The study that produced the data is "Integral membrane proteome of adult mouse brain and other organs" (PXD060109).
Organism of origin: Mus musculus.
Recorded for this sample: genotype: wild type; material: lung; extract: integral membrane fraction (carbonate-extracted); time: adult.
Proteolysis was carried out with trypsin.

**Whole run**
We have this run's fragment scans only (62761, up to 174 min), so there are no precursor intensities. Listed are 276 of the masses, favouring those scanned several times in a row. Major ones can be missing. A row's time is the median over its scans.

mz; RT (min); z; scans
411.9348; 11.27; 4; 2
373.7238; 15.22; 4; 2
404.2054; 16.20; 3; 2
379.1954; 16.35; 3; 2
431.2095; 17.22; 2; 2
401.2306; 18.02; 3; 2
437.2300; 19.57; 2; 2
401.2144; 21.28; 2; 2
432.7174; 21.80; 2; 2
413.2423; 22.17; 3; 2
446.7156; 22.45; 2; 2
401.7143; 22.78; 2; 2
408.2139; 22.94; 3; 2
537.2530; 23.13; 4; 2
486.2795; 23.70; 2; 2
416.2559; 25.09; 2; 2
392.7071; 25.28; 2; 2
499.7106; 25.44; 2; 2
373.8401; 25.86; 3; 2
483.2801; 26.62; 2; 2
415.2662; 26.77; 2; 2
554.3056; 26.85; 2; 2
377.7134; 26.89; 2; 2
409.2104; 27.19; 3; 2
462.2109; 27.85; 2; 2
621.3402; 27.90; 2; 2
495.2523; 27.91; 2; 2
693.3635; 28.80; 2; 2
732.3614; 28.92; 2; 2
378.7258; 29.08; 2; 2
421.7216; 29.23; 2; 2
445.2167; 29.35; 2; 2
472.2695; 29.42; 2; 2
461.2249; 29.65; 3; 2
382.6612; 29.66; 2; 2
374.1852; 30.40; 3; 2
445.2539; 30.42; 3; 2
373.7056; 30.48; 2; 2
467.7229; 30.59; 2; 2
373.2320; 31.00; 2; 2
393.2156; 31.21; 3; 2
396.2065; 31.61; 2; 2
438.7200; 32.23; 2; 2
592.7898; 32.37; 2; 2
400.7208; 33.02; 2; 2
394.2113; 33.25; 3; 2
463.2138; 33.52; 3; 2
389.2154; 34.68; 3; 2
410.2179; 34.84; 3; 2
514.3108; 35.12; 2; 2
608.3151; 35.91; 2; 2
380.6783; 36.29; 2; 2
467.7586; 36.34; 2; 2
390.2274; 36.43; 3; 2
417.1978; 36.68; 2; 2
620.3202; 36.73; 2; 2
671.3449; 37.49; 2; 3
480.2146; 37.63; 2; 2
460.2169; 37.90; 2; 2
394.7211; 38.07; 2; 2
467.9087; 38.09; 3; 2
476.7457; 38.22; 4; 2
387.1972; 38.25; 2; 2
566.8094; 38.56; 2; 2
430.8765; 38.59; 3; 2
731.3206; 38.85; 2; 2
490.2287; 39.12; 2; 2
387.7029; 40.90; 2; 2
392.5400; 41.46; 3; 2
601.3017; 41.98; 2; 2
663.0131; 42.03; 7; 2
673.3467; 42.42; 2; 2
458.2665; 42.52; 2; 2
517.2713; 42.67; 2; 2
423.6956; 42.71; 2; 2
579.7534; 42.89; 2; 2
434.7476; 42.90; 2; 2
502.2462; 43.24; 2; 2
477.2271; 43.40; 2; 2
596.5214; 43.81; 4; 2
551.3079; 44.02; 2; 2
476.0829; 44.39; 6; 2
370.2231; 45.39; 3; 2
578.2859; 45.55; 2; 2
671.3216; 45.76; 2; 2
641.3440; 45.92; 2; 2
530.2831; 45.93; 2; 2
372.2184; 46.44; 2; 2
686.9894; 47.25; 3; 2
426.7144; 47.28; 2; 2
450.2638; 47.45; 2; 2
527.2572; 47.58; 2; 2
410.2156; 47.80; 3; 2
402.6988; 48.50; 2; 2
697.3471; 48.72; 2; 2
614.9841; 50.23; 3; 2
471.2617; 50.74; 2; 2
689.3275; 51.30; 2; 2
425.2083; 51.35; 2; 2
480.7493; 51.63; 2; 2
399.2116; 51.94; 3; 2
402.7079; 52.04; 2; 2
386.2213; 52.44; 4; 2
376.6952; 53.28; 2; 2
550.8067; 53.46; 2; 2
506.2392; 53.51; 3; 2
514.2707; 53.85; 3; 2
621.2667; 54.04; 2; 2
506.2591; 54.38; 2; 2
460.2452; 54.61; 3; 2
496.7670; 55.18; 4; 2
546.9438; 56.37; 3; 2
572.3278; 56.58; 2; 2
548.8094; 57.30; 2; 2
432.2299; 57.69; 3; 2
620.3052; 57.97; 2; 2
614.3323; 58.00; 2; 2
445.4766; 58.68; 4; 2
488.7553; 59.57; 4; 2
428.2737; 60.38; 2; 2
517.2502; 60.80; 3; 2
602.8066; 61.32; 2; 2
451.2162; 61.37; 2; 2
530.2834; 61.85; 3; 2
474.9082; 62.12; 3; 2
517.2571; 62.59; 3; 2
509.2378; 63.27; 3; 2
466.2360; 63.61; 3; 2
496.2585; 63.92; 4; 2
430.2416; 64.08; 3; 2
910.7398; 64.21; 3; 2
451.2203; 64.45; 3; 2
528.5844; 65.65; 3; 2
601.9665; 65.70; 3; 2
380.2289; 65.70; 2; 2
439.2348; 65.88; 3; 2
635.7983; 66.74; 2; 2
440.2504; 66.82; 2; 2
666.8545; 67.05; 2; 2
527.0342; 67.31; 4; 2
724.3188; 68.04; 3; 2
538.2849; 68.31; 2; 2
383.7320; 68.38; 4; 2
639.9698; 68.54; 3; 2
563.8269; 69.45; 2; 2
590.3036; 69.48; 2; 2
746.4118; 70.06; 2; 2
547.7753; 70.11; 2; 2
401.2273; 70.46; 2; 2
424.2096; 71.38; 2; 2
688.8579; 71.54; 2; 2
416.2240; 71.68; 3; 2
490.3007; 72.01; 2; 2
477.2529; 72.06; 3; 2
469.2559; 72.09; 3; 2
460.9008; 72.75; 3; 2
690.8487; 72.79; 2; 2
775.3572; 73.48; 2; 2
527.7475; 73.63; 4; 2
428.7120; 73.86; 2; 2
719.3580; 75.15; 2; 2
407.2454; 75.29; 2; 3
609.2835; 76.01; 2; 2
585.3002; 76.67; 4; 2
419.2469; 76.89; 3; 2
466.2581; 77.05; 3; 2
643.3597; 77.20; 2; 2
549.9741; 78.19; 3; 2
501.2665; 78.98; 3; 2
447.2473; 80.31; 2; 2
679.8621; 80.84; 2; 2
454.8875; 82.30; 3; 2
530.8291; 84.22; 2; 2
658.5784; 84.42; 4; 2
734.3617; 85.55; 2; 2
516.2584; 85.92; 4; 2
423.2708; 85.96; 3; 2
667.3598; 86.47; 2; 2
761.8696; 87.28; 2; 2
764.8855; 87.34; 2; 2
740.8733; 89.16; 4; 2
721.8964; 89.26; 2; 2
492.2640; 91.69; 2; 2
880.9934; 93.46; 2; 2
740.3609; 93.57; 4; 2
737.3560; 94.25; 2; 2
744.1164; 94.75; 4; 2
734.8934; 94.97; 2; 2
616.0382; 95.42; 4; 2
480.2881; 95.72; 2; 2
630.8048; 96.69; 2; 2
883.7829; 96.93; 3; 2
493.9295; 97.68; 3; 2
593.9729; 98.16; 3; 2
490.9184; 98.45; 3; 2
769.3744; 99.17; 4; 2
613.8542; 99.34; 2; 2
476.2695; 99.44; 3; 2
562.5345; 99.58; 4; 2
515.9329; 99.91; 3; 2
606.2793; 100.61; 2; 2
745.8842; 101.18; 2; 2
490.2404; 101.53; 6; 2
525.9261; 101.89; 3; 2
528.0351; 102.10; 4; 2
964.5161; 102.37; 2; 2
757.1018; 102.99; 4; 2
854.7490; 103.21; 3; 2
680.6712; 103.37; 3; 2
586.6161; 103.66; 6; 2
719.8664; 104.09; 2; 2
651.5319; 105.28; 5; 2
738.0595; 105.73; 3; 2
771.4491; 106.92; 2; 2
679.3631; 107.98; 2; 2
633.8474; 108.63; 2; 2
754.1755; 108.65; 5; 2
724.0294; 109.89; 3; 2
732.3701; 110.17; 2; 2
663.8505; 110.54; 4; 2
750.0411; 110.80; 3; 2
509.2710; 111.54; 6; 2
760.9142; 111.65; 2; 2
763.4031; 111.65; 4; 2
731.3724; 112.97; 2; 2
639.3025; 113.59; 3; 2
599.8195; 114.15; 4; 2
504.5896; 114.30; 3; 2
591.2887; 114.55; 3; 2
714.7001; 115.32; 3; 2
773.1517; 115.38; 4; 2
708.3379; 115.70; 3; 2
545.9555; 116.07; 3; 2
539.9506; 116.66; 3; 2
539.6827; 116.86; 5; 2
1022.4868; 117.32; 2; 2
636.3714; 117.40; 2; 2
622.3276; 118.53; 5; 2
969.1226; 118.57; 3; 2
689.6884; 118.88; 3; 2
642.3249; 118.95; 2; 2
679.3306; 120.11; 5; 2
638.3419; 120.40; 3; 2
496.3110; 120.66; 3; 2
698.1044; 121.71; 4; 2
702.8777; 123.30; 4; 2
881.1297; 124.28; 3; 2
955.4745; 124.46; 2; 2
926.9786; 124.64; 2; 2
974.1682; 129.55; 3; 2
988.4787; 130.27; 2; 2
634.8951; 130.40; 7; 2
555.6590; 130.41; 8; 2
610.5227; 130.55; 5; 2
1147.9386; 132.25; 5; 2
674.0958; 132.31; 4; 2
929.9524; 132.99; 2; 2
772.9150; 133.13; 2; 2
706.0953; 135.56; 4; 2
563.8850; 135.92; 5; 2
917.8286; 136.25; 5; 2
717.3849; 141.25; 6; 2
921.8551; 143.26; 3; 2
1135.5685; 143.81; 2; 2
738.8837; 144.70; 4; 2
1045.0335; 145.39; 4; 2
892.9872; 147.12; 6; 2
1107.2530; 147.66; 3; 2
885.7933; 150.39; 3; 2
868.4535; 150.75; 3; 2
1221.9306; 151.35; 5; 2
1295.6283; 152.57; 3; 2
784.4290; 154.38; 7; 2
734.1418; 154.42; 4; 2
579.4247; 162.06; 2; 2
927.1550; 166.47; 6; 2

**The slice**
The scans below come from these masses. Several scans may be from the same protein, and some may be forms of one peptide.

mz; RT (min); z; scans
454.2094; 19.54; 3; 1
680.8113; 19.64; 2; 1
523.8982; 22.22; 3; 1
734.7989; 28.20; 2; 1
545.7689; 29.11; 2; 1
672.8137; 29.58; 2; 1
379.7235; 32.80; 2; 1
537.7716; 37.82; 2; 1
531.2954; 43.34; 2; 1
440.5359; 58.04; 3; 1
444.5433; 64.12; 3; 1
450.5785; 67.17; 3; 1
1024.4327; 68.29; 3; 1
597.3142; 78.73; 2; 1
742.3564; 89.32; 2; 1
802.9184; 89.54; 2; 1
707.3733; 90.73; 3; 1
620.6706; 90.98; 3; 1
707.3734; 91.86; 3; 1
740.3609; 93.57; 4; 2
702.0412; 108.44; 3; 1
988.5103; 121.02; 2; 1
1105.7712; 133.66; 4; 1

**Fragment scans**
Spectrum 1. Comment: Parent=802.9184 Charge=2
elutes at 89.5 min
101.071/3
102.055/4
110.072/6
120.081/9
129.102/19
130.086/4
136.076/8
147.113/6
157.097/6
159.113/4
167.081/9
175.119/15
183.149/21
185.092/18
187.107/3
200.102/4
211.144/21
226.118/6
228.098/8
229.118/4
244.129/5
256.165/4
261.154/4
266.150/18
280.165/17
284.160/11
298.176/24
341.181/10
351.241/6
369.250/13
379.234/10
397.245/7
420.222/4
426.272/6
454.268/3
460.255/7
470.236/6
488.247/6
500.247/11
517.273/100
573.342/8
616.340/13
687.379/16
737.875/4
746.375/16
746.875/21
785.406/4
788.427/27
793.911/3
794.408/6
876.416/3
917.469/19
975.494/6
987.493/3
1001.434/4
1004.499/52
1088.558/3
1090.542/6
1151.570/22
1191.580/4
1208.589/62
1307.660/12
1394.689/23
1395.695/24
Rank 1: LPSVGFSETAVPGSTR - 99%
Source protein: Periaxin (Prx, O55103)
Fragment ions:
- 175.119: y1
- 420.222: y4
- 517.273: y5
- 616.340: y6
- 687.379: y7
- 788.427: y8
- 917.469: y9
- 1004.499: y10
- 1151.570: y11
- 1208.589: y12
- 1307.660: y13
- 1394.689: y14
- 746.375: y15++
- 211.144: b2
- 298.176: b3
- 397.245: b4
- 454.268: b5
- 1088.558: b11
- 500.247: y5-NH3
- 280.165: b3-H2O
- 379.234: b4-H2O
- 183.149: a2
- 369.250: a4
- 426.272: a5
- 793.911: precursor-H2O++
- 794.408: precursor-NH3++
- 129.102: int VG-CO
- 157.097: int VG
- 159.113: int SV-CO
- 167.081: int PS-H2O
- 185.092: int PS
- 187.107: int SV
- 226.118: int SVG-H2O
- 244.129: int SVG
- 266.150: int PSV-H2O
- 284.160: int PSV
- 341.181: int PSVG
- 488.247: int PSVGF
- 102.055: immonium E
- 120.081: immonium F
- 746.875: y15++ iso1
- 1395.695: y14 iso1

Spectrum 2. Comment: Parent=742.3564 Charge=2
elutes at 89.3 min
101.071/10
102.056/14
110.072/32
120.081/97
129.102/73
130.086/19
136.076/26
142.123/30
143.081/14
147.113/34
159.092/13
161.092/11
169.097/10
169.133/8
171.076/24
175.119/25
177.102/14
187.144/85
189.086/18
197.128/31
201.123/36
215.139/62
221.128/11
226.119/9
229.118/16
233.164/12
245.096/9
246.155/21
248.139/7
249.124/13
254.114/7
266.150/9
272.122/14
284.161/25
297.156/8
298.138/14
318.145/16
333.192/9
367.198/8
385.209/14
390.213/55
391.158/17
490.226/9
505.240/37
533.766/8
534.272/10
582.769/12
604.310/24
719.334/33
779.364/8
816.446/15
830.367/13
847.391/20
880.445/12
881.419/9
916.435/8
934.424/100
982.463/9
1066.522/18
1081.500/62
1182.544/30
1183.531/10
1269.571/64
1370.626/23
Rank 1: ITSTFSQDVDGWK - 99%
Source protein: Laminin subunit gamma-2 (Lamc2, Q61092)
Fragment ions:
- 147.113: y1
- 333.192: y2
- 390.213: y3
- 505.240: y4
- 604.310: y5
- 719.334: y6
- 847.391: y7
- 934.424: y8
- 1081.500: y9
- 1182.544: y10
- 1269.571: y11
- 1370.626: y12
- 215.139: b2
- 129.102: y1-H2O
- 130.086: y1-NH3
- 830.367: y7-NH3
- 582.769: y10-H2O++
- 197.128: b2-H2O
- 284.161: b3-H2O
- 385.209: b4-H2O
- 187.144: a2
- 161.092: int TS-CO
- 171.076: int TS-H2O
- 189.086: int TS
- 221.128: int TF-CO
- 249.124: int TF
- 272.122: int VDG
- 101.071: immonium Q
- 120.081: immonium F
- 159.092: immonium W

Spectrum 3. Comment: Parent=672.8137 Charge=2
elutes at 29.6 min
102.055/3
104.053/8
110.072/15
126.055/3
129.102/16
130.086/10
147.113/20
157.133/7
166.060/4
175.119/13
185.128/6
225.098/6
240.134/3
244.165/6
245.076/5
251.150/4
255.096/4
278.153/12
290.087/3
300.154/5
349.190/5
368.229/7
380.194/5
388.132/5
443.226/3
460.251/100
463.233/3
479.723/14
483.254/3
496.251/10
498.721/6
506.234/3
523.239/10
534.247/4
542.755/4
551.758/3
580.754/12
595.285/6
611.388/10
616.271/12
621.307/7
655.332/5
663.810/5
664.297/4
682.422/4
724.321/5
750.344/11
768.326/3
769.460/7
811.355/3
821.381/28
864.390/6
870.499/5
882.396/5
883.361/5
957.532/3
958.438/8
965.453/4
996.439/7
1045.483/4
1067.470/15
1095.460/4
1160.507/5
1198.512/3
Rank 1: LADSHAESANAMK - 99%
Source protein: a variant or close relative of Laminin subunit gamma-2 (Lamc2, Q61092)
Fragment ions:
- 147.113: y1
- 278.153: y2
- 349.190: y3
- 463.233: y4
- 621.307: y6
- 750.344: y7
- 821.381: y8
- 958.438: y9
- 479.723: y9++
- 1045.483: y10
- 523.239: y10++
- 1160.507: y11
- 580.754: y11++
- 616.271: y12++
- 185.128: b2
- 300.154: b3
- 595.285: b6
- 724.321: b7
- 811.355: b8
- 882.396: b9
- 996.439: b10
- 498.721: b10++
- 1067.470: b11
- 534.247: b11++
- 1198.512: b12
- 129.102: y1-H2O
- 130.086: y1-NH3
- 506.234: b5-H2O
- 864.390: b9-H2O
- 157.133: a2
- 663.810: precursor-H2O++
- 664.297: precursor-NH3++
- 225.098: int SH
- 102.055: immonium E
- 104.053: immonium M
- 110.072: immonium H

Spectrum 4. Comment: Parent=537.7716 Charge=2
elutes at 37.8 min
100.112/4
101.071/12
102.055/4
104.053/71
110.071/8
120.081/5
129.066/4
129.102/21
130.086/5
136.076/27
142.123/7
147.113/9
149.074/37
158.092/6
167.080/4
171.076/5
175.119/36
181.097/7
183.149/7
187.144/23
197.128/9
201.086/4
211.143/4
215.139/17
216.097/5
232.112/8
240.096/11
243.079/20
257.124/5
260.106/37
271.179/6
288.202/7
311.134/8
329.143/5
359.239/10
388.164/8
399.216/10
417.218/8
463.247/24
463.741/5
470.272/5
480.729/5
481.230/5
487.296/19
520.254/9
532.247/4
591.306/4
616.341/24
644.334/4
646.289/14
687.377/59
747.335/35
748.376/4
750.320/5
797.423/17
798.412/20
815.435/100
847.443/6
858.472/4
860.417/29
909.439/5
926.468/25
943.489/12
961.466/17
Rank 1: MQQAEQALR - 99%
Source protein: a variant or close relative of Laminin subunit gamma-2 (Lamc2, Q61092)
Fragment ions:
- 175.119: y1
- 288.202: y2
- 359.239: y3
- 487.296: y4
- 616.341: y5
- 687.377: y6
- 815.435: y7
- 943.489: y8
- 260.106: b2
- 388.164: b3
- 158.092: y1-NH3
- 271.179: y2-NH3
- 470.272: y4-NH3
- 797.423: y7-H2O
- 798.412: y7-NH3
- 399.216: y7-H2O++
- 926.468: y8-NH3
- 463.247: y8-H2O++
- 463.741: y8-NH3++
- 243.079: b2-NH3
- 232.112: a2
- 201.086: int AE
- 257.124: int QQ
- 311.134: int QAE-H2O
- 329.143: int QAE
- 101.071: immonium Q
- 102.055: immonium E
- 104.053: immonium M

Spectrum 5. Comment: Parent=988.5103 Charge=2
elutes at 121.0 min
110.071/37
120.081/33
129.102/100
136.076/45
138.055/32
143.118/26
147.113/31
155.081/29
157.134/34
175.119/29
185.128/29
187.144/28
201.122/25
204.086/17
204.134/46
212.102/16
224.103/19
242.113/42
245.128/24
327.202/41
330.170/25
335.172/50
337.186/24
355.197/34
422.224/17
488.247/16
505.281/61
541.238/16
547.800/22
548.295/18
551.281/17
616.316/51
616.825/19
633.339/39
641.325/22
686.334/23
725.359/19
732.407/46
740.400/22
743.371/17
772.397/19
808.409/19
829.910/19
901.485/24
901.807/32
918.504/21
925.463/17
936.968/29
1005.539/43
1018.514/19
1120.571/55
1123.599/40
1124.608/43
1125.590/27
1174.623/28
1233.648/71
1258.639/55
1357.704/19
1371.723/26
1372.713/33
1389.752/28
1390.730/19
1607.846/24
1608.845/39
Rank 1: ALSGGGGSGVLDSSVVQGLMGK - 99%
Source protein: a variant or close relative of Laminin subunit gamma-2 (Lamc2, Q61092)
Fragment ions:
- 147.113: y1
- 204.134: y2
- 335.172: y3
- 505.281: y5
- 633.339: y6
- 732.407: y7
- 918.504: y9
- 1005.539: y10
- 1120.571: y11
- 1233.648: y12
- 1389.752: y14
- 185.128: b2
- 743.371: b10
- 129.102: y1-H2O
- 488.247: y5-NH3
- 616.316: y6-NH3
- 901.485: y9-NH3
- 1371.723: y14-H2O
- 1372.713: y14-NH3
- 725.359: b10-H2O
- 157.134: a2
- 327.202: int VVQ

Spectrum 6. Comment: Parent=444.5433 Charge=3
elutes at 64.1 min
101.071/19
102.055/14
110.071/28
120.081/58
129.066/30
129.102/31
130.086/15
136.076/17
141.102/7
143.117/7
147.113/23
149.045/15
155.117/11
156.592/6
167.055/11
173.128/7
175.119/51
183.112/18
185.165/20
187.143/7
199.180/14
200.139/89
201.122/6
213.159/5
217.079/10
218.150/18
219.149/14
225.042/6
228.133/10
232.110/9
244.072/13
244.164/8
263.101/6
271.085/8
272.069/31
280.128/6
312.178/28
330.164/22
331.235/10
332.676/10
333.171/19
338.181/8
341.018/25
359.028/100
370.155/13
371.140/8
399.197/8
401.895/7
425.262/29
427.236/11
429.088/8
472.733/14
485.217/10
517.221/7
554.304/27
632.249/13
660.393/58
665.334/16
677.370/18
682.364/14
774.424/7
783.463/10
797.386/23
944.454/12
Rank 1: QC[Carbamidomethyl]VFDQELHR - 99%
Source protein: Laminin subunit gamma-2 (Lamc2, Q61092)
Fragment ions:
- 175.119: y1
- 312.178: y2
- 156.592: y2++
- 425.262: y3
- 554.304: y4
- 682.364: y5
- 797.386: y6
- 399.197: y6++
- 944.454: y7
- 472.733: y7++
- 665.334: y5-NH3
- 332.676: y5-H2O++
- 333.171: y5-NH3++
- 271.085: b2-H2O
- 272.069: b2-NH3
- 370.155: b3-H2O
- 371.140: b3-NH3
- 517.221: b4-H2O
- 632.249: b5-H2O
- 101.071: a1
- 102.055: immonium E
- 110.071: immonium H
- 120.081: immonium F

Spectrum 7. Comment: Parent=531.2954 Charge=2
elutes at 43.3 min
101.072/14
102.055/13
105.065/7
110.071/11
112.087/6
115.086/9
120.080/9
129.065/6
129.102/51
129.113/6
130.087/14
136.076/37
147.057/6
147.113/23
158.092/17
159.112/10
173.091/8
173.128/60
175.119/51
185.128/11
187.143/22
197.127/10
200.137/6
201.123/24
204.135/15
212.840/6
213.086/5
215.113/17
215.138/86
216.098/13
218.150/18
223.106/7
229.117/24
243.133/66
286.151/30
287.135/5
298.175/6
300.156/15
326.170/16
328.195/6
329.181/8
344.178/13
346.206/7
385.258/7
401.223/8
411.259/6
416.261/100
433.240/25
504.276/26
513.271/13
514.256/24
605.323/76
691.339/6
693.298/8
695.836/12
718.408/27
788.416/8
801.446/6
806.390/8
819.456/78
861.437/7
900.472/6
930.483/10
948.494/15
Rank 1: LETLTASQAK - 99%
Source protein: Acyl-CoA-binding domain-containing protein 5 (Acbd5, Q5XG73)
Fragment ions:
- 147.113: y1
- 218.150: y2
- 346.206: y3
- 433.240: y4
- 504.276: y5
- 605.323: y6
- 718.408: y7
- 819.456: y8
- 948.494: y9
- 243.133: b2
- 344.178: b3
- 129.102: y1-H2O
- 130.087: y1-NH3
- 201.123: y2-NH3
- 328.195: y3-H2O
- 329.181: y3-NH3
- 801.446: y8-H2O
- 401.223: y8-H2O++
- 930.483: y9-H2O
- 326.170: b3-H2O
- 215.138: a2
- 173.091: int TA
- 216.098: int SQ
- 287.135: int ASQ
- 101.072: immonium Q
- 102.055: immonium E

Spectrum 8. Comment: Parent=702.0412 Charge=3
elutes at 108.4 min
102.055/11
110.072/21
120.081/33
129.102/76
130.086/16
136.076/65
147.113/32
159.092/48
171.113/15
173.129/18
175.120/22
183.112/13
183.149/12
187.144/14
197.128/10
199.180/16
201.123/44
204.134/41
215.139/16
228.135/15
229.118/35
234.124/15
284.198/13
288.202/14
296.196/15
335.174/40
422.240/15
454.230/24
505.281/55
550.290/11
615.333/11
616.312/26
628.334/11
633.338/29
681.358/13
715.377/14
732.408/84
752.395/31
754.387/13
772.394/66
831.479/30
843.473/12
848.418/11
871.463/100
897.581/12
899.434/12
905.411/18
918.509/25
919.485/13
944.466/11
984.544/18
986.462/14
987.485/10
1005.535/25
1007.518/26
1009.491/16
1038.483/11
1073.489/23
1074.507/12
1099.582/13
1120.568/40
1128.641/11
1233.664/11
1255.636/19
Relative to scan 5, this peptide measures about 128.10 Da heavier. The peaks in common include that scan's y2, y3, y5, y6, y7, y9, y10 and y11. Shifted by that mass: scan 5's b10 to 871.463 (b11 here).
Rank 1: KALSGGGGSGVLDSSVVQGLMGK - 99%
Source protein: a variant or close relative of Laminin subunit gamma-2 (Lamc2, Q61092)
Fragment ions:
- 147.113: y1
- 204.134: y2
- 335.174: y3
- 505.281: y5
- 633.338: y6
- 732.408: y7
- 831.479: y8
- 918.509: y9
- 1005.535: y10
- 1120.568: y11
- 628.334: b8
- 715.377: b9
- 772.394: b10
- 871.463: b11
- 984.544: b12
- 1099.582: b13
- 550.290: b13++
- 129.102: y1-H2O
- 130.086: y1-NH3
- 616.312: y6-NH3
- 183.112: b2-NH3
- 296.196: b3-NH3
- 754.387: b10-H2O
- 1255.636: b15-H2O
- 843.473: a11
- 171.113: int GL
- 228.135: int VQ
- 229.118: int LD
Likely co-fragmented peptide: VTIAQGYDALSSM[Oxidation]ANISGYK (3+), giving b2 201.123, y4 454.230, y6 681.358, y7 752.395, b8 848.418, y8 899.434, y9 986.462, y10 1073.489

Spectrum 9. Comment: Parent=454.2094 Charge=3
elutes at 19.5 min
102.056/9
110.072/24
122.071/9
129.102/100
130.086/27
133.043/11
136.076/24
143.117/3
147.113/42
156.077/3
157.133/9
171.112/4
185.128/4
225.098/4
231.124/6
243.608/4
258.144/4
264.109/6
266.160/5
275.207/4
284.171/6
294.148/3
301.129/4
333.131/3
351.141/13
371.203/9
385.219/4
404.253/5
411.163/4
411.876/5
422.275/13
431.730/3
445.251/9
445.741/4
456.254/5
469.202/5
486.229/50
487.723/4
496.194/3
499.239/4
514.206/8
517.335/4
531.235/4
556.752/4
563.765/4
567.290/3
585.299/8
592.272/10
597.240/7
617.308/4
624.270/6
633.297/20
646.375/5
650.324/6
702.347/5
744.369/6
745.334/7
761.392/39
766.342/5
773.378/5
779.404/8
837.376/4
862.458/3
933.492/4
Compared with scan 3, this peptide measures about 15.99 Da heavier. The peaks in common include scan 3's b2 and y1. Shifted by that mass, divided by the ion's charge: that scan's y2 to 294.148, y7 to 766.342, y8 to 837.376, y9++ to 487.723, y10++ to 531.235.
Rank 1: LADSHAESANAM[Oxidation]K - 99%
Source protein: a variant or close relative of Laminin subunit gamma-2 (Lamc2, Q61092)
Fragment ions:
- 147.113: y1
- 294.148: y2
- 766.342: y7
- 837.376: y8
- 487.723: y9++
- 531.235: y10++
- 624.270: y12++
- 185.128: b2
- 129.102: y1-H2O
- 130.086: y1-NH3
- 773.378: y8-CH4SO
- 499.239: y10-CH4SO++
- 592.272: y12-CH4SO++
- 157.133: a2
- 411.163: int ADSH
- 102.056: immonium E
- 110.072: immonium H
Likely co-fragmented peptide: KHYASEEIKEK (3+), giving b2 266.160, y3 404.253, y4 517.335, y5 646.375, y8 933.492

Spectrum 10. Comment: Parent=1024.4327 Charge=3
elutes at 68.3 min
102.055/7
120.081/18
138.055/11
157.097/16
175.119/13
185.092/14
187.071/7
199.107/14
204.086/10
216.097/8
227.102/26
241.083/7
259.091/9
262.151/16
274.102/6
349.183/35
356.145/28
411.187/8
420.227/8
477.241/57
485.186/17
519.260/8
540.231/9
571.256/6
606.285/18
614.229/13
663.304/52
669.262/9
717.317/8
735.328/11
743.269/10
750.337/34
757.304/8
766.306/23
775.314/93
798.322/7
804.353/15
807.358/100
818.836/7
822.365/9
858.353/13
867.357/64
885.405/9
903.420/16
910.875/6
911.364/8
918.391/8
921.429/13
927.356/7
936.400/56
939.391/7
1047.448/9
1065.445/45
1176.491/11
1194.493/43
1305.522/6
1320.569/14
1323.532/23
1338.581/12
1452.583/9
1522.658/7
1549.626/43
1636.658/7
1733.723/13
Rank 1: VGFSQSESVSGEGSPSPEEEEEGSGEGASSR - 99%
Source protein: Periaxin (Prx, O55103)
Fragment ions:
- 175.119: y1
- 262.151: y2
- 349.183: y3
- 477.241: y5
- 663.304: y7
- 750.337: y8
- 807.358: y9
- 936.400: y10
- 1065.445: y11
- 1194.493: y12
- 1323.532: y13
- 1452.583: y14
- 1549.626: y15
- 775.314: y15++
- 1636.658: y16
- 818.836: y16++
- 1733.723: y17
- 867.357: y17++
- 910.875: y18++
- 939.391: y19++
- 157.097: b2
- 519.260: b5
- 606.285: b6
- 735.328: b7
- 822.365: b8
- 921.429: b9
- 1338.581: b14
- 1522.658: b16
- 918.391: y10-H2O
- 1305.522: y13-H2O
- 766.306: y15-H2O++
- 858.353: y17-H2O++
- 717.317: b7-H2O
- 804.353: b8-H2O
- 903.420: b9-H2O
- 1320.569: b14-H2O
- 185.092: int SP
- 187.071: int GE
- 199.107: int PE-CO
- 216.097: int SQ
- 227.102: int PE
- 241.083: int EE-H2O
- 259.091: int EE
- 274.102: int SGE
- 356.145: int PEE
- 411.187: int PSPE
- 485.186: int PEEE
- 540.231: int PSPEE
- 614.229: int PEEEE
- 743.269: int PEEEEE
- 102.055: immonium E
- 120.081: immonium F

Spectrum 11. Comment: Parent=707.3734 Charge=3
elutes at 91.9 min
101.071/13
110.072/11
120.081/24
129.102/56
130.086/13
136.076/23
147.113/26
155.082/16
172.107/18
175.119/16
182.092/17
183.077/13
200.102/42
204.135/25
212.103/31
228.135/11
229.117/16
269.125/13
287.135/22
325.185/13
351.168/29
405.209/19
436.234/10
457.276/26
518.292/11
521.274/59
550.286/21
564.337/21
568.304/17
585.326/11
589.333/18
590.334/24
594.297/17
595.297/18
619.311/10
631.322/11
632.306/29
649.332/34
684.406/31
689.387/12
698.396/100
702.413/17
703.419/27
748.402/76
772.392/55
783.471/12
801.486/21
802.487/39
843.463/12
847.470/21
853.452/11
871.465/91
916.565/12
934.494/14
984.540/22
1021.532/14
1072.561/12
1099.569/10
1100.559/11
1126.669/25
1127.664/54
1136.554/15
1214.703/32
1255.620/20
Relative to scan 8, the neutral mass is about 16.00 Da heavier. Recurring here: scan 8's b10, b11, b12, b13, b13++, y1 and y2. Moved by the same mass: that scan's y3 to 351.168, y5 to 521.274, y6 to 649.332, y7 to 748.402, y8 to 847.470.
Rank 1: KALSGGGGSGVLDSSVVQGLM[Oxidation]GK - 99%
Source protein: a variant or close relative of Laminin subunit gamma-2 (Lamc2, Q61092)
Fragment ions:
- 147.113: y1
- 204.135: y2
- 351.168: y3
- 521.274: y5
- 649.332: y6
- 748.402: y7
- 847.470: y8
- 934.494: y9
- 1021.532: y10
- 1136.554: y11
- 457.276: b5
- 772.392: b10
- 871.465: b11
- 436.234: b11++
- 984.540: b12
- 1099.569: b13
- 550.286: b13++
- 129.102: y1-H2O
- 130.086: y1-NH3
- 632.306: y6-NH3
- 684.406: y7-CH4SO
- 783.471: y8-CH4SO
- 1072.561: y11-CH4SO
- 853.452: b11-H2O
- 1255.620: b15-H2O
- 843.463: a11
- 101.071: immonium Q

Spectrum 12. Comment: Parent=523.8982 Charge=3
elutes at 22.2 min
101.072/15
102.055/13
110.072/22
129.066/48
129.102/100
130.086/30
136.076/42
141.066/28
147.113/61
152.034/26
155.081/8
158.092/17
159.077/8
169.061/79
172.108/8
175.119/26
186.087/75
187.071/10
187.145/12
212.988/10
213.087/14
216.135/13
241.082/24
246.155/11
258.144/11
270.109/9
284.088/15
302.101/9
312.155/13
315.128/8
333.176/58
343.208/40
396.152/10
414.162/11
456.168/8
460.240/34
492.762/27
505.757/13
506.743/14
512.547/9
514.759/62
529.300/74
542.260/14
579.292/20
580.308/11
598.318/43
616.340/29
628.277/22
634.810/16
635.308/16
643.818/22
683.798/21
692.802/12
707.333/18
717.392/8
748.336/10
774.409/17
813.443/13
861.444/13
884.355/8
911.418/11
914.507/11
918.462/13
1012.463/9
Rank 1: GQEGDATSKS[Phospho]PVGEK - 80% or GQEGDATS[Phospho]KSPVGEK - 20%
Source protein: Periaxin (Prx, O55103)
Fragment ions under the best match:
- 147.113: y1
- 333.176: y3
- 529.300: y5
- 911.418: y8
- 1012.463: y9
- 506.743: y9++
- 542.260: y10++
- 628.277: y12++
- 692.802: y13++
- 186.087: b2
- 315.128: b3
- 129.102: y1-H2O
- 130.086: y1-NH3
- 258.144: y2-H2O
- 598.318: y6-H3PO4
- 813.443: y8-H3PO4
- 914.507: y9-H3PO4
- 579.292: y12-H3PO4++
- 643.818: y13-H3PO4++
- 683.798: y13-H2O++
- 169.061: b2-NH3
- 158.092: a2
- 159.077: int EG-CO
- 187.071: int EG
- 216.135: int SK
- 101.072: immonium Q
- 102.055: immonium E

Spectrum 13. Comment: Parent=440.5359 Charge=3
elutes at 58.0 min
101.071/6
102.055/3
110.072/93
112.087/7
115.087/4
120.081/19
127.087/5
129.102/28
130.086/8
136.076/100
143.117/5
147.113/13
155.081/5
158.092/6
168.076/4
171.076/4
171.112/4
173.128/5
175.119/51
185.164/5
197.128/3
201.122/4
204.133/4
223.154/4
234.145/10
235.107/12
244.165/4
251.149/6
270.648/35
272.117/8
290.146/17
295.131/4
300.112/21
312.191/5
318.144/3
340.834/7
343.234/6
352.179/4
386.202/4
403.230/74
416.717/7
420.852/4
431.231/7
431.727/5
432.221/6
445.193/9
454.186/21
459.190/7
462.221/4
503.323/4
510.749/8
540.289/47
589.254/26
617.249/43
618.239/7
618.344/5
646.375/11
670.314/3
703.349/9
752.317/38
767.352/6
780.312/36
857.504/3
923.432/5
Rank 1: C[Pyro-carbamidomethyl]RPGYYHLDR - 75%
Source protein: Laminin subunit gamma-2 (Lamc2, Q61092), if the peptide is right
Fragment ions:
- 175.119: y1
- 290.146: y2
- 403.230: y3
- 540.289: y4
- 270.648: y4++
- 703.349: y5
- 352.179: y5++
- 923.432: y7
- 462.221: y7++
- 510.749: y8++
- 340.834: y8+++
- 300.112: b2
- 454.186: b4
- 617.249: b5
- 780.312: b6
- 459.190: b7++
- 158.092: y1-NH3
- 386.202: y3-NH3
- 272.117: a2
- 589.254: a5
- 752.317: a6
- 127.087: int PG-CO
- 155.081: int PG
- 223.154: int HL-CO
- 251.149: int HL
- 318.144: int PGY
- 110.072: immonium H
- 112.087: immonium R-NH3
- 136.076: immonium Y

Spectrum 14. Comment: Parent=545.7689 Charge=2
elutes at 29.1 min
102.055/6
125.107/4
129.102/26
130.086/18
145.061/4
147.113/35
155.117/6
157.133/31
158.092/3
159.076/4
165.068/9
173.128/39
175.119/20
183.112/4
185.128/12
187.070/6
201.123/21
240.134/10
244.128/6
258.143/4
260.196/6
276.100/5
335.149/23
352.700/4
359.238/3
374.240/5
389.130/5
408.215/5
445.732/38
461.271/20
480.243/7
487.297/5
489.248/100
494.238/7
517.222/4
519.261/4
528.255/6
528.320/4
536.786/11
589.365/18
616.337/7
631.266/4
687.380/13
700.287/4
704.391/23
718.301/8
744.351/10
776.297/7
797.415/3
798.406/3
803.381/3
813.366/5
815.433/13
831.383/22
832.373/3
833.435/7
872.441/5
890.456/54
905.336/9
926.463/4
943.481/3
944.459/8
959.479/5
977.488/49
Relative to scan 4, the neutral mass is about 15.99 Da heavier. Shared peaks include that scan's y1, y3, y4, y5, y6, y7 and y8. Shifted by that mass: that scan's b2 to 276.100.
Rank 1: M[Oxidation]QQAEQALR - 90%
Source protein: a variant or close relative of Laminin subunit gamma-2 (Lamc2, Q61092)
Fragment ions:
- 175.119: y1
- 359.238: y3
- 487.297: y4
- 616.337: y5
- 687.380: y6
- 815.433: y7
- 408.215: y7++
- 943.481: y8
- 276.100: b2
- 158.092: y1-NH3
- 797.415: y7-H2O
- 798.406: y7-NH3
- 926.463: y8-NH3
- 102.055: immonium E

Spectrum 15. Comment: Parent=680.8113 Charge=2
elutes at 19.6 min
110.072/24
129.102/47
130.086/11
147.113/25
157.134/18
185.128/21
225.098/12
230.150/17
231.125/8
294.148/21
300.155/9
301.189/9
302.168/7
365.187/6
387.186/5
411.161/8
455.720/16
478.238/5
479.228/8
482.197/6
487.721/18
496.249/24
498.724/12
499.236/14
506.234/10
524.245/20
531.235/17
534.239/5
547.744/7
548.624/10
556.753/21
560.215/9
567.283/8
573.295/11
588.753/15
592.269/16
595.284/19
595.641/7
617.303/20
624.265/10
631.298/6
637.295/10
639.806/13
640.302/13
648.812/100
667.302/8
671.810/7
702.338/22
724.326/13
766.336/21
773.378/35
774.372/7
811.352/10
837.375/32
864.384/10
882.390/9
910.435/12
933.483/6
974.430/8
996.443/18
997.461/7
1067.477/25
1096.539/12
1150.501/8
Same neutral mass as scan 9, at another charge and at about the same time. Recurring here: scan 9's b2, y1, y2, y7, y8, y9++, y10++ and y12++.
Rank 1: LADSHAESANAM[Oxidation]K - 99%
Source protein: a variant or close relative of Laminin subunit gamma-2 (Lamc2, Q61092)
Fragment ions:
- 147.113: y1
- 294.148: y2
- 365.187: y3
- 479.228: y4
- 637.295: y6
- 766.336: y7
- 837.375: y8
- 974.430: y9
- 487.721: y9++
- 531.235: y10++
- 588.753: y11++
- 624.265: y12++
- 185.128: b2
- 300.155: b3
- 387.186: b4
- 524.245: b5
- 595.284: b6
- 724.326: b7
- 811.352: b8
- 882.390: b9
- 996.443: b10
- 498.724: b10++
- 1067.477: b11
- 534.239: b11++
- 129.102: y1-H2O
- 130.086: y1-NH3
- 230.150: y2-CH4SO
- 301.189: y3-CH4SO
- 573.295: y6-CH4SO
- 702.338: y7-CH4SO
- 773.378: y8-CH4SO
- 910.435: y9-CH4SO
- 455.720: y9-CH4SO++
- 499.236: y10-CH4SO++
- 556.753: y11-CH4SO++
- 592.269: y12-CH4SO++
- 506.234: b5-H2O
- 864.384: b9-H2O
- 157.134: a2
- 496.249: a5
- 567.283: a6
- 648.812: precursor-CH4SO++
- 671.810: precursor-H2O++
- 225.098: int SH
- 411.161: int ADSH
- 110.072: immonium H

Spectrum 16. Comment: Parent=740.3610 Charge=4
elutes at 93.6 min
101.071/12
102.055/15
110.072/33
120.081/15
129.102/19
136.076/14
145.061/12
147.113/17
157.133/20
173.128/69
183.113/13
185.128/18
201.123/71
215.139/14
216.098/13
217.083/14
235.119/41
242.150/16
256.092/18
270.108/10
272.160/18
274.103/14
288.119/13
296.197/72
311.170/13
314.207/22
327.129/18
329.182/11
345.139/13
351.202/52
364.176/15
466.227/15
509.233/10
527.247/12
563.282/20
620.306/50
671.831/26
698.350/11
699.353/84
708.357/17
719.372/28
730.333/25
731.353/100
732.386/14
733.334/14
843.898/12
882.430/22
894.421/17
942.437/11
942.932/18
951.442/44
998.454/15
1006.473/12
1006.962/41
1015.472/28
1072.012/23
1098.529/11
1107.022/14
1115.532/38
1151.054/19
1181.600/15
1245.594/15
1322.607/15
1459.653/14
Rank 1: LSLAGSEASLQNTNIHSSEHYVGPN[Deamidated]GFK - 98%
Source protein: a variant or close relative of Laminin subunit gamma-2 (Lamc2, Q61092)
Fragment ions:
- 147.113: y1
- 351.202: y3
- 466.227: y4
- 563.282: y5
- 620.306: y6
- 719.372: y7
- 882.430: y8
- 1322.607: y12
- 1459.653: y13
- 730.333: y13++
- 843.898: y15++
- 894.421: y16++
- 951.442: y17++
- 1015.472: y18++
- 1072.012: y19++
- 1115.532: y20++
- 1151.054: y21++
- 201.123: b2
- 314.207: b3
- 129.102: y1-H2O
- 942.437: y17-H2O++
- 942.932: y17-NH3++
- 1006.473: y18-H2O++
- 1006.962: y18-NH3++
- 1107.022: y20-NH3++
- 183.113: b2-H2O
- 296.197: b3-H2O
- 173.128: a2
- 145.061: int GS
- 157.133: int LA-CO
- 185.128: int LA
- 216.098: int NT
- 217.083: int SE
- 242.150: int LQ
- 256.092: int GSE-H2O
- 270.108: int GPN[Deamidated]
- 272.160: int SLA
- 274.103: int GSE
- 288.119: int SEA
- 311.170: int SLQ-H2O
- 327.129: int GPN[Deamidated]G
- 329.182: int SLQ
- 345.139: int AGSE
- 101.071: immonium Q
- 102.055: immonium E
- 110.072: immonium H
- 120.081: immonium F
- 136.076: immonium Y

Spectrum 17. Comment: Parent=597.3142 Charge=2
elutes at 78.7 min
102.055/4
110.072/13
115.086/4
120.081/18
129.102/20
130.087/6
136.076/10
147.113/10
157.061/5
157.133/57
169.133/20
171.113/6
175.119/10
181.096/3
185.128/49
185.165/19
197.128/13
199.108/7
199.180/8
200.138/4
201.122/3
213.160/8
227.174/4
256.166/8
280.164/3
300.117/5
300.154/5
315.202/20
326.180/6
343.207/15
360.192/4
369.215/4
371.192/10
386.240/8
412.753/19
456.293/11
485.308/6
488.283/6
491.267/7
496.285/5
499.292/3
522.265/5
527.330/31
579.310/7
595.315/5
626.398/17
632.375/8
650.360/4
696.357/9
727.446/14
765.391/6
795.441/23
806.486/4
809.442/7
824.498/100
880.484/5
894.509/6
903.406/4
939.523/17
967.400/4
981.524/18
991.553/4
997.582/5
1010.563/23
Rank 1: SDPVYFVAPAK - 99%
Source protein: Laminin subunit gamma-2 (Lamc2, Q61092)
Fragment ions:
- 147.113: y1
- 315.202: y3
- 386.240: y4
- 485.308: y5
- 632.375: y6
- 795.441: y7
- 894.509: y8
- 991.553: y9
- 496.285: y9++
- 300.117: b3
- 129.102: y1-H2O
- 130.087: y1-NH3
- 200.138: y2-H2O
- 201.122: y2-NH3
- 369.215: y4-NH3
- 120.081: immonium F
- 136.076: immonium Y
Likely co-fragmented peptide: ALADPTVALPAR (2+), giving y1 175.119, b2 185.128, b3 256.166, y3 343.207, b4 371.192, y4 456.293, y5 527.330, y6 626.398, y7 727.446, y8 824.498, y9 939.523, y10 1010.563

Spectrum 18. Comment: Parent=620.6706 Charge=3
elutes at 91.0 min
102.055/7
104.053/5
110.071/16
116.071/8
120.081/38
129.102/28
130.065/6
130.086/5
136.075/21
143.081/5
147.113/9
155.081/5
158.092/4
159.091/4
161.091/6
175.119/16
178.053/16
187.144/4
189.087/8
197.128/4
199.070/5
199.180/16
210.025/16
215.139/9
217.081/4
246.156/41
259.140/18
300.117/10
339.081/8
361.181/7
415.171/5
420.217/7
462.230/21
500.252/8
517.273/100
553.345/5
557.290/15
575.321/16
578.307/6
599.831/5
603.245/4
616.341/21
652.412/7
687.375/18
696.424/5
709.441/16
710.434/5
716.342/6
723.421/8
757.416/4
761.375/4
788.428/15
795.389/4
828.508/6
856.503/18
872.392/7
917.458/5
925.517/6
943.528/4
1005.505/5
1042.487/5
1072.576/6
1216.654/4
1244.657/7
Against scan 1, this peptide measures about 255.17 Da heavier. The peaks in common include scan 1's y1, y4, y5, y6, y7, y8 and y9. Shifted by that mass: that scan's b3 to 553.345 (b5 here), b4 to 652.412 (b6 here), b5 to 709.441 (b7 here).
Rank 1: VRLPSVGFSETAVPGSTR - 99%
Source protein: Periaxin (Prx, O55103)
Fragment ions:
- 175.119: y1
- 420.217: y4
- 517.273: y5
- 259.140: y5++
- 616.341: y6
- 687.375: y7
- 788.428: y8
- 917.458: y9
- 553.345: b5
- 652.412: b6
- 709.441: b7
- 856.503: b8
- 943.528: b9
- 1072.576: b10
- 1244.657: b12
- 158.092: y1-NH3
- 500.252: y5-NH3
- 120.081: b2-NH3++
- 925.517: b9-H2O
- 578.307: b11-H2O++
- 828.508: a8
- 155.081: int PG
- 161.091: int ST-CO
- 189.087: int ST
- 197.128: int VP
- 199.070: int SE-H2O
- 217.081: int SE
- 102.055: immonium E

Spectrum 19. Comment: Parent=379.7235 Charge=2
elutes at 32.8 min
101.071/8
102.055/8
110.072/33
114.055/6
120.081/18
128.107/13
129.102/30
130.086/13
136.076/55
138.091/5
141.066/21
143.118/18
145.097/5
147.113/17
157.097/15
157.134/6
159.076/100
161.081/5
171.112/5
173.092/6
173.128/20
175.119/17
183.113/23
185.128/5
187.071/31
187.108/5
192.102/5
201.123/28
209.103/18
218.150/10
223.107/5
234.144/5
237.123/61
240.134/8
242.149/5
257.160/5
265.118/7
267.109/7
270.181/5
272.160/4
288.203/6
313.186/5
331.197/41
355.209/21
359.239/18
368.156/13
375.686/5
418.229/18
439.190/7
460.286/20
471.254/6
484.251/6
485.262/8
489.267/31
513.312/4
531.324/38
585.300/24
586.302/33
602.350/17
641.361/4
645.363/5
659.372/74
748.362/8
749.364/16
Rank 1: VGLASPSK - 99%
Source protein: Periaxin (Prx, O55103)
Fragment ions:
- 147.113: y1
- 234.144: y2
- 331.197: y3
- 418.229: y4
- 489.267: y5
- 602.350: y6
- 659.372: y7
- 157.097: b2
- 270.181: b3
- 130.086: y1-NH3
- 313.186: y3-H2O
- 471.254: y5-H2O
- 641.361: y7-H2O
- 129.102: a2
- 242.149: int GLA
- 272.160: int LAS
Likely co-fragmented peptide: DAVTYTEHAK (3+), giving b2 187.071, y2 218.150, y3 355.209, y4 484.251, y5 585.300, y6 748.362

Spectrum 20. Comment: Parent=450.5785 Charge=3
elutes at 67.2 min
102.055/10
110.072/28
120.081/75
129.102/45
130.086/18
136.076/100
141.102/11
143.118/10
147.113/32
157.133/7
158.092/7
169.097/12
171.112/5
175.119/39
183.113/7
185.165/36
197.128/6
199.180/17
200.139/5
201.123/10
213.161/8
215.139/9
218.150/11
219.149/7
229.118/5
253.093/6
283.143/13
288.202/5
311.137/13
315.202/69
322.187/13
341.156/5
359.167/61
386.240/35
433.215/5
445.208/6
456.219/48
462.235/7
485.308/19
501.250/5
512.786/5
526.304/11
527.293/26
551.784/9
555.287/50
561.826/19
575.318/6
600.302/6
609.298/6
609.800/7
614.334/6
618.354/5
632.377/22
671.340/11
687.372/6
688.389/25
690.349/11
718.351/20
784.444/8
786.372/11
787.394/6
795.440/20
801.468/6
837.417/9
Against scan 17, the neutral mass is about 156.10 Da heavier. The peaks in common include that scan's y1, y3, y4, y5, y6 and y7. Shifted by that mass: that scan's b3 to 456.219 (b4 here).
Rank 1: RSDPVYFVAPAK - 99%
Source protein: Laminin subunit gamma-2 (Lamc2, Q61092)
Fragment ions:
- 147.113: y1
- 218.150: y2
- 315.202: y3
- 386.240: y4
- 485.308: y5
- 632.377: y6
- 795.440: y7
- 359.167: b3
- 456.219: b4
- 555.287: b5
- 718.351: b6
- 433.215: b7++
- 129.102: y1-H2O
- 130.086: y1-NH3
- 200.139: y2-H2O
- 201.123: y2-NH3
- 341.156: b3-H2O
- 527.293: a5
- 141.102: int AP-CO
- 143.118: int VA-CO
- 169.097: int AP
- 171.112: int VA
- 197.128: int PV
- 283.143: int YF-CO
- 311.137: int YF
- 120.081: immonium F
- 136.076: immonium Y

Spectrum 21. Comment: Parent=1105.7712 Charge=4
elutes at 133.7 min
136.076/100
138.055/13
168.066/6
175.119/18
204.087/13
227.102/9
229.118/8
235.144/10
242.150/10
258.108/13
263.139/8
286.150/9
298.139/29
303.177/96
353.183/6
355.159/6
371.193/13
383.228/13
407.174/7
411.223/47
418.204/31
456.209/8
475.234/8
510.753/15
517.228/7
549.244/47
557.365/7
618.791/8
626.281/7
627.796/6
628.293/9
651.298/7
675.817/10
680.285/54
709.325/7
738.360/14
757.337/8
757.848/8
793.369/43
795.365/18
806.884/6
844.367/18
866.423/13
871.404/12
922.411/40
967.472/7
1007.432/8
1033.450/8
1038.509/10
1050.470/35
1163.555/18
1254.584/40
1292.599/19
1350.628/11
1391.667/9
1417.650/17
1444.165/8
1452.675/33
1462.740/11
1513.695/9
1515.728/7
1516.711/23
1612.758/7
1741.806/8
Rank 1: no reliable match

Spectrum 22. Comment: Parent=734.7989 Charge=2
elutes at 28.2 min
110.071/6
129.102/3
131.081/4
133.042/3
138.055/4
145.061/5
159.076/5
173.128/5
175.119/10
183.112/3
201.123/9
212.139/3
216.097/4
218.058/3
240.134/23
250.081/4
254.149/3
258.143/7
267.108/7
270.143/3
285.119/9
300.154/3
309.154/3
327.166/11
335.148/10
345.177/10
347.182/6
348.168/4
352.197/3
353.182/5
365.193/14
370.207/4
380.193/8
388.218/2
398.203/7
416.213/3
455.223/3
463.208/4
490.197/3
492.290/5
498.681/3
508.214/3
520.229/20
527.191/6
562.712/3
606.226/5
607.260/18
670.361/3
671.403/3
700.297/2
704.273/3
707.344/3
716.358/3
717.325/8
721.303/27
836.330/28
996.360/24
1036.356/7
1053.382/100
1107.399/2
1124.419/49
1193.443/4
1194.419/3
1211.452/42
Rank 1: GSLSAGC[Carbamidomethyl]DNSGQC[Carbamidomethyl]R - 99%
Source protein: Laminin subunit gamma-2 (Lamc2, Q61092)
Fragment ions:
- 175.119: y1
- 335.148: y2
- 463.208: y3
- 520.229: y4
- 607.260: y5
- 721.303: y6
- 836.330: y7
- 996.360: y8
- 498.681: y8++
- 1053.382: y9
- 527.191: y9++
- 1124.419: y10
- 562.712: y10++
- 1211.452: y11
- 606.226: y11++
- 145.061: b2
- 258.143: b3
- 345.177: b4
- 416.213: b5
- 704.273: y6-NH3
- 1036.356: y9-NH3
- 1107.399: y10-NH3
- 1193.443: y11-H2O
- 1194.419: y11-NH3
- 240.134: b3-H2O
- 327.166: b4-H2O
- 398.203: b5-H2O
- 455.223: b6-H2O
- 388.218: a5
- 131.081: int SA-CO
- 159.076: int SA
- 173.128: int SL-CO
- 183.112: int SL-H2O
- 201.123: int SL
- 216.097: int SAG
- 218.058: int GC[Carbamidomethyl]
- 133.042: immonium C(cam)

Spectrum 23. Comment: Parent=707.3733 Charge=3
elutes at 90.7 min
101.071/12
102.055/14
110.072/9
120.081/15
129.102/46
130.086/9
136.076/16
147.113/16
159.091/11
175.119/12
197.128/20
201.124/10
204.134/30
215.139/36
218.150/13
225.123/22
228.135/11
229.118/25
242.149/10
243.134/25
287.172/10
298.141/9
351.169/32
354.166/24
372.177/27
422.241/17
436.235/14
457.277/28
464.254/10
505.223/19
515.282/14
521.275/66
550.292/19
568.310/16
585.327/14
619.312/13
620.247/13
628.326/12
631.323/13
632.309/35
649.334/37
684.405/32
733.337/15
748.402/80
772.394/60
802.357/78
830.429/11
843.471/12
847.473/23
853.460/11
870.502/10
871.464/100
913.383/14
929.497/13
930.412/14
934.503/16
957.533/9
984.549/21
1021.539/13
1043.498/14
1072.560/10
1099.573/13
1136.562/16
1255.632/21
Same precursor as scan 11. The peaks in common include that scan's y3, y5, y6, y7, y8, y9, y10 and y11.
Rank 1: KALSGGGGSGVLDSSVVQGLM[Oxidation]GK - 99%
Source protein: a variant or close relative of Laminin subunit gamma-2 (Lamc2, Q61092)
Fragment ions:
- 147.113: y1
- 204.134: y2
- 351.169: y3
- 464.254: y4
- 521.275: y5
- 649.334: y6
- 748.402: y7
- 847.473: y8
- 934.503: y9
- 1021.539: y10
- 1136.562: y11
- 457.277: b5
- 772.394: b10
- 871.464: b11
- 436.235: b11++
- 984.549: b12
- 1099.573: b13
- 550.292: b13++
- 129.102: y1-H2O
- 130.086: y1-NH3
- 287.172: y3-CH4SO
- 632.309: y6-NH3
- 684.405: y7-CH4SO
- 870.502: y9-CH4SO
- 957.533: y10-CH4SO
- 1072.560: y11-CH4SO
- 853.460: b11-H2O
- 1255.632: b15-H2O
- 843.471: a11
- 201.124: int LS
- 228.135: int VQ
- 229.118: int LD
- 101.071: immonium Q

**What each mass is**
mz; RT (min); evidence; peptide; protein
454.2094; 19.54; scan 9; LADSHAESANAM[Oxidation]K; a variant or close relative of Lamc2
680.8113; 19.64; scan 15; LADSHAESANAM[Oxidation]K; a variant or close relative of Lamc2
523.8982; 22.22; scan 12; GQEGDATSKS[Phospho]PVGEK (site uncertain); Prx
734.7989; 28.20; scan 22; GSLSAGC[Carbamidomethyl]DNSGQC[Carbamidomethyl]R; Lamc2
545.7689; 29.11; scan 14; M[Oxidation]QQAEQALR; a variant or close relative of Lamc2
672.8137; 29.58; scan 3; LADSHAESANAMK; a variant or close relative of Lamc2
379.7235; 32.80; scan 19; VGLASPSK; Prx
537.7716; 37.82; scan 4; MQQAEQALR; a variant or close relative of Lamc2
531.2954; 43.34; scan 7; LETLTASQAK; Acbd5
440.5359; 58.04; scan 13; C[Pyro-carbamidomethyl]RPGYYHLDR (uncertain); Lamc2, if the peptide is right
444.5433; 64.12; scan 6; QC[Carbamidomethyl]VFDQELHR; Lamc2
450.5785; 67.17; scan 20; RSDPVYFVAPAK; Lamc2
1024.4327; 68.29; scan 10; VGFSQSESVSGEGSPSPEEEEEGSGEGASSR; Prx
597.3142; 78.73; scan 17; SDPVYFVAPAK; Lamc2
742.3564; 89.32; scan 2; ITSTFSQDVDGWK; Lamc2
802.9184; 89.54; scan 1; LPSVGFSETAVPGSTR; Prx
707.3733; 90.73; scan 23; KALSGGGGSGVLDSSVVQGLM[Oxidation]GK; a variant or close relative of Lamc2
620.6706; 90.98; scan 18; VRLPSVGFSETAVPGSTR; Prx
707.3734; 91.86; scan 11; KALSGGGGSGVLDSSVVQGLM[Oxidation]GK; a variant or close relative of Lamc2
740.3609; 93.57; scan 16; LSLAGSEASLQNTNIHSSEHYVGPN[Deamidated]GFK; a variant or close relative of Lamc2
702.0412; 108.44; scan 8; KALSGGGGSGVLDSSVVQGLMGK; a variant or close relative of Lamc2
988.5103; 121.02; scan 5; ALSGGGGSGVLDSSVVQGLMGK; a variant or close relative of Lamc2
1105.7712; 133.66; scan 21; unlabelled; -

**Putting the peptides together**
- Scans 1, 10, 12, 18 and 19: 5 peptides of Periaxin (Prx, O55103). These scans cover residues 1270-1300, 1311-1318, 1322-1336 and 1365-1382 of its 1391 residues.
- Scans 2, 3, 4, 5, 6, 8, 9, 11, 14, 15, 16, 17, 20, 22 and 23: 10 peptides of Laminin subunit gamma-2 (Lamc2, Q61092) or of its close relatives. Scan 13 may belong here too.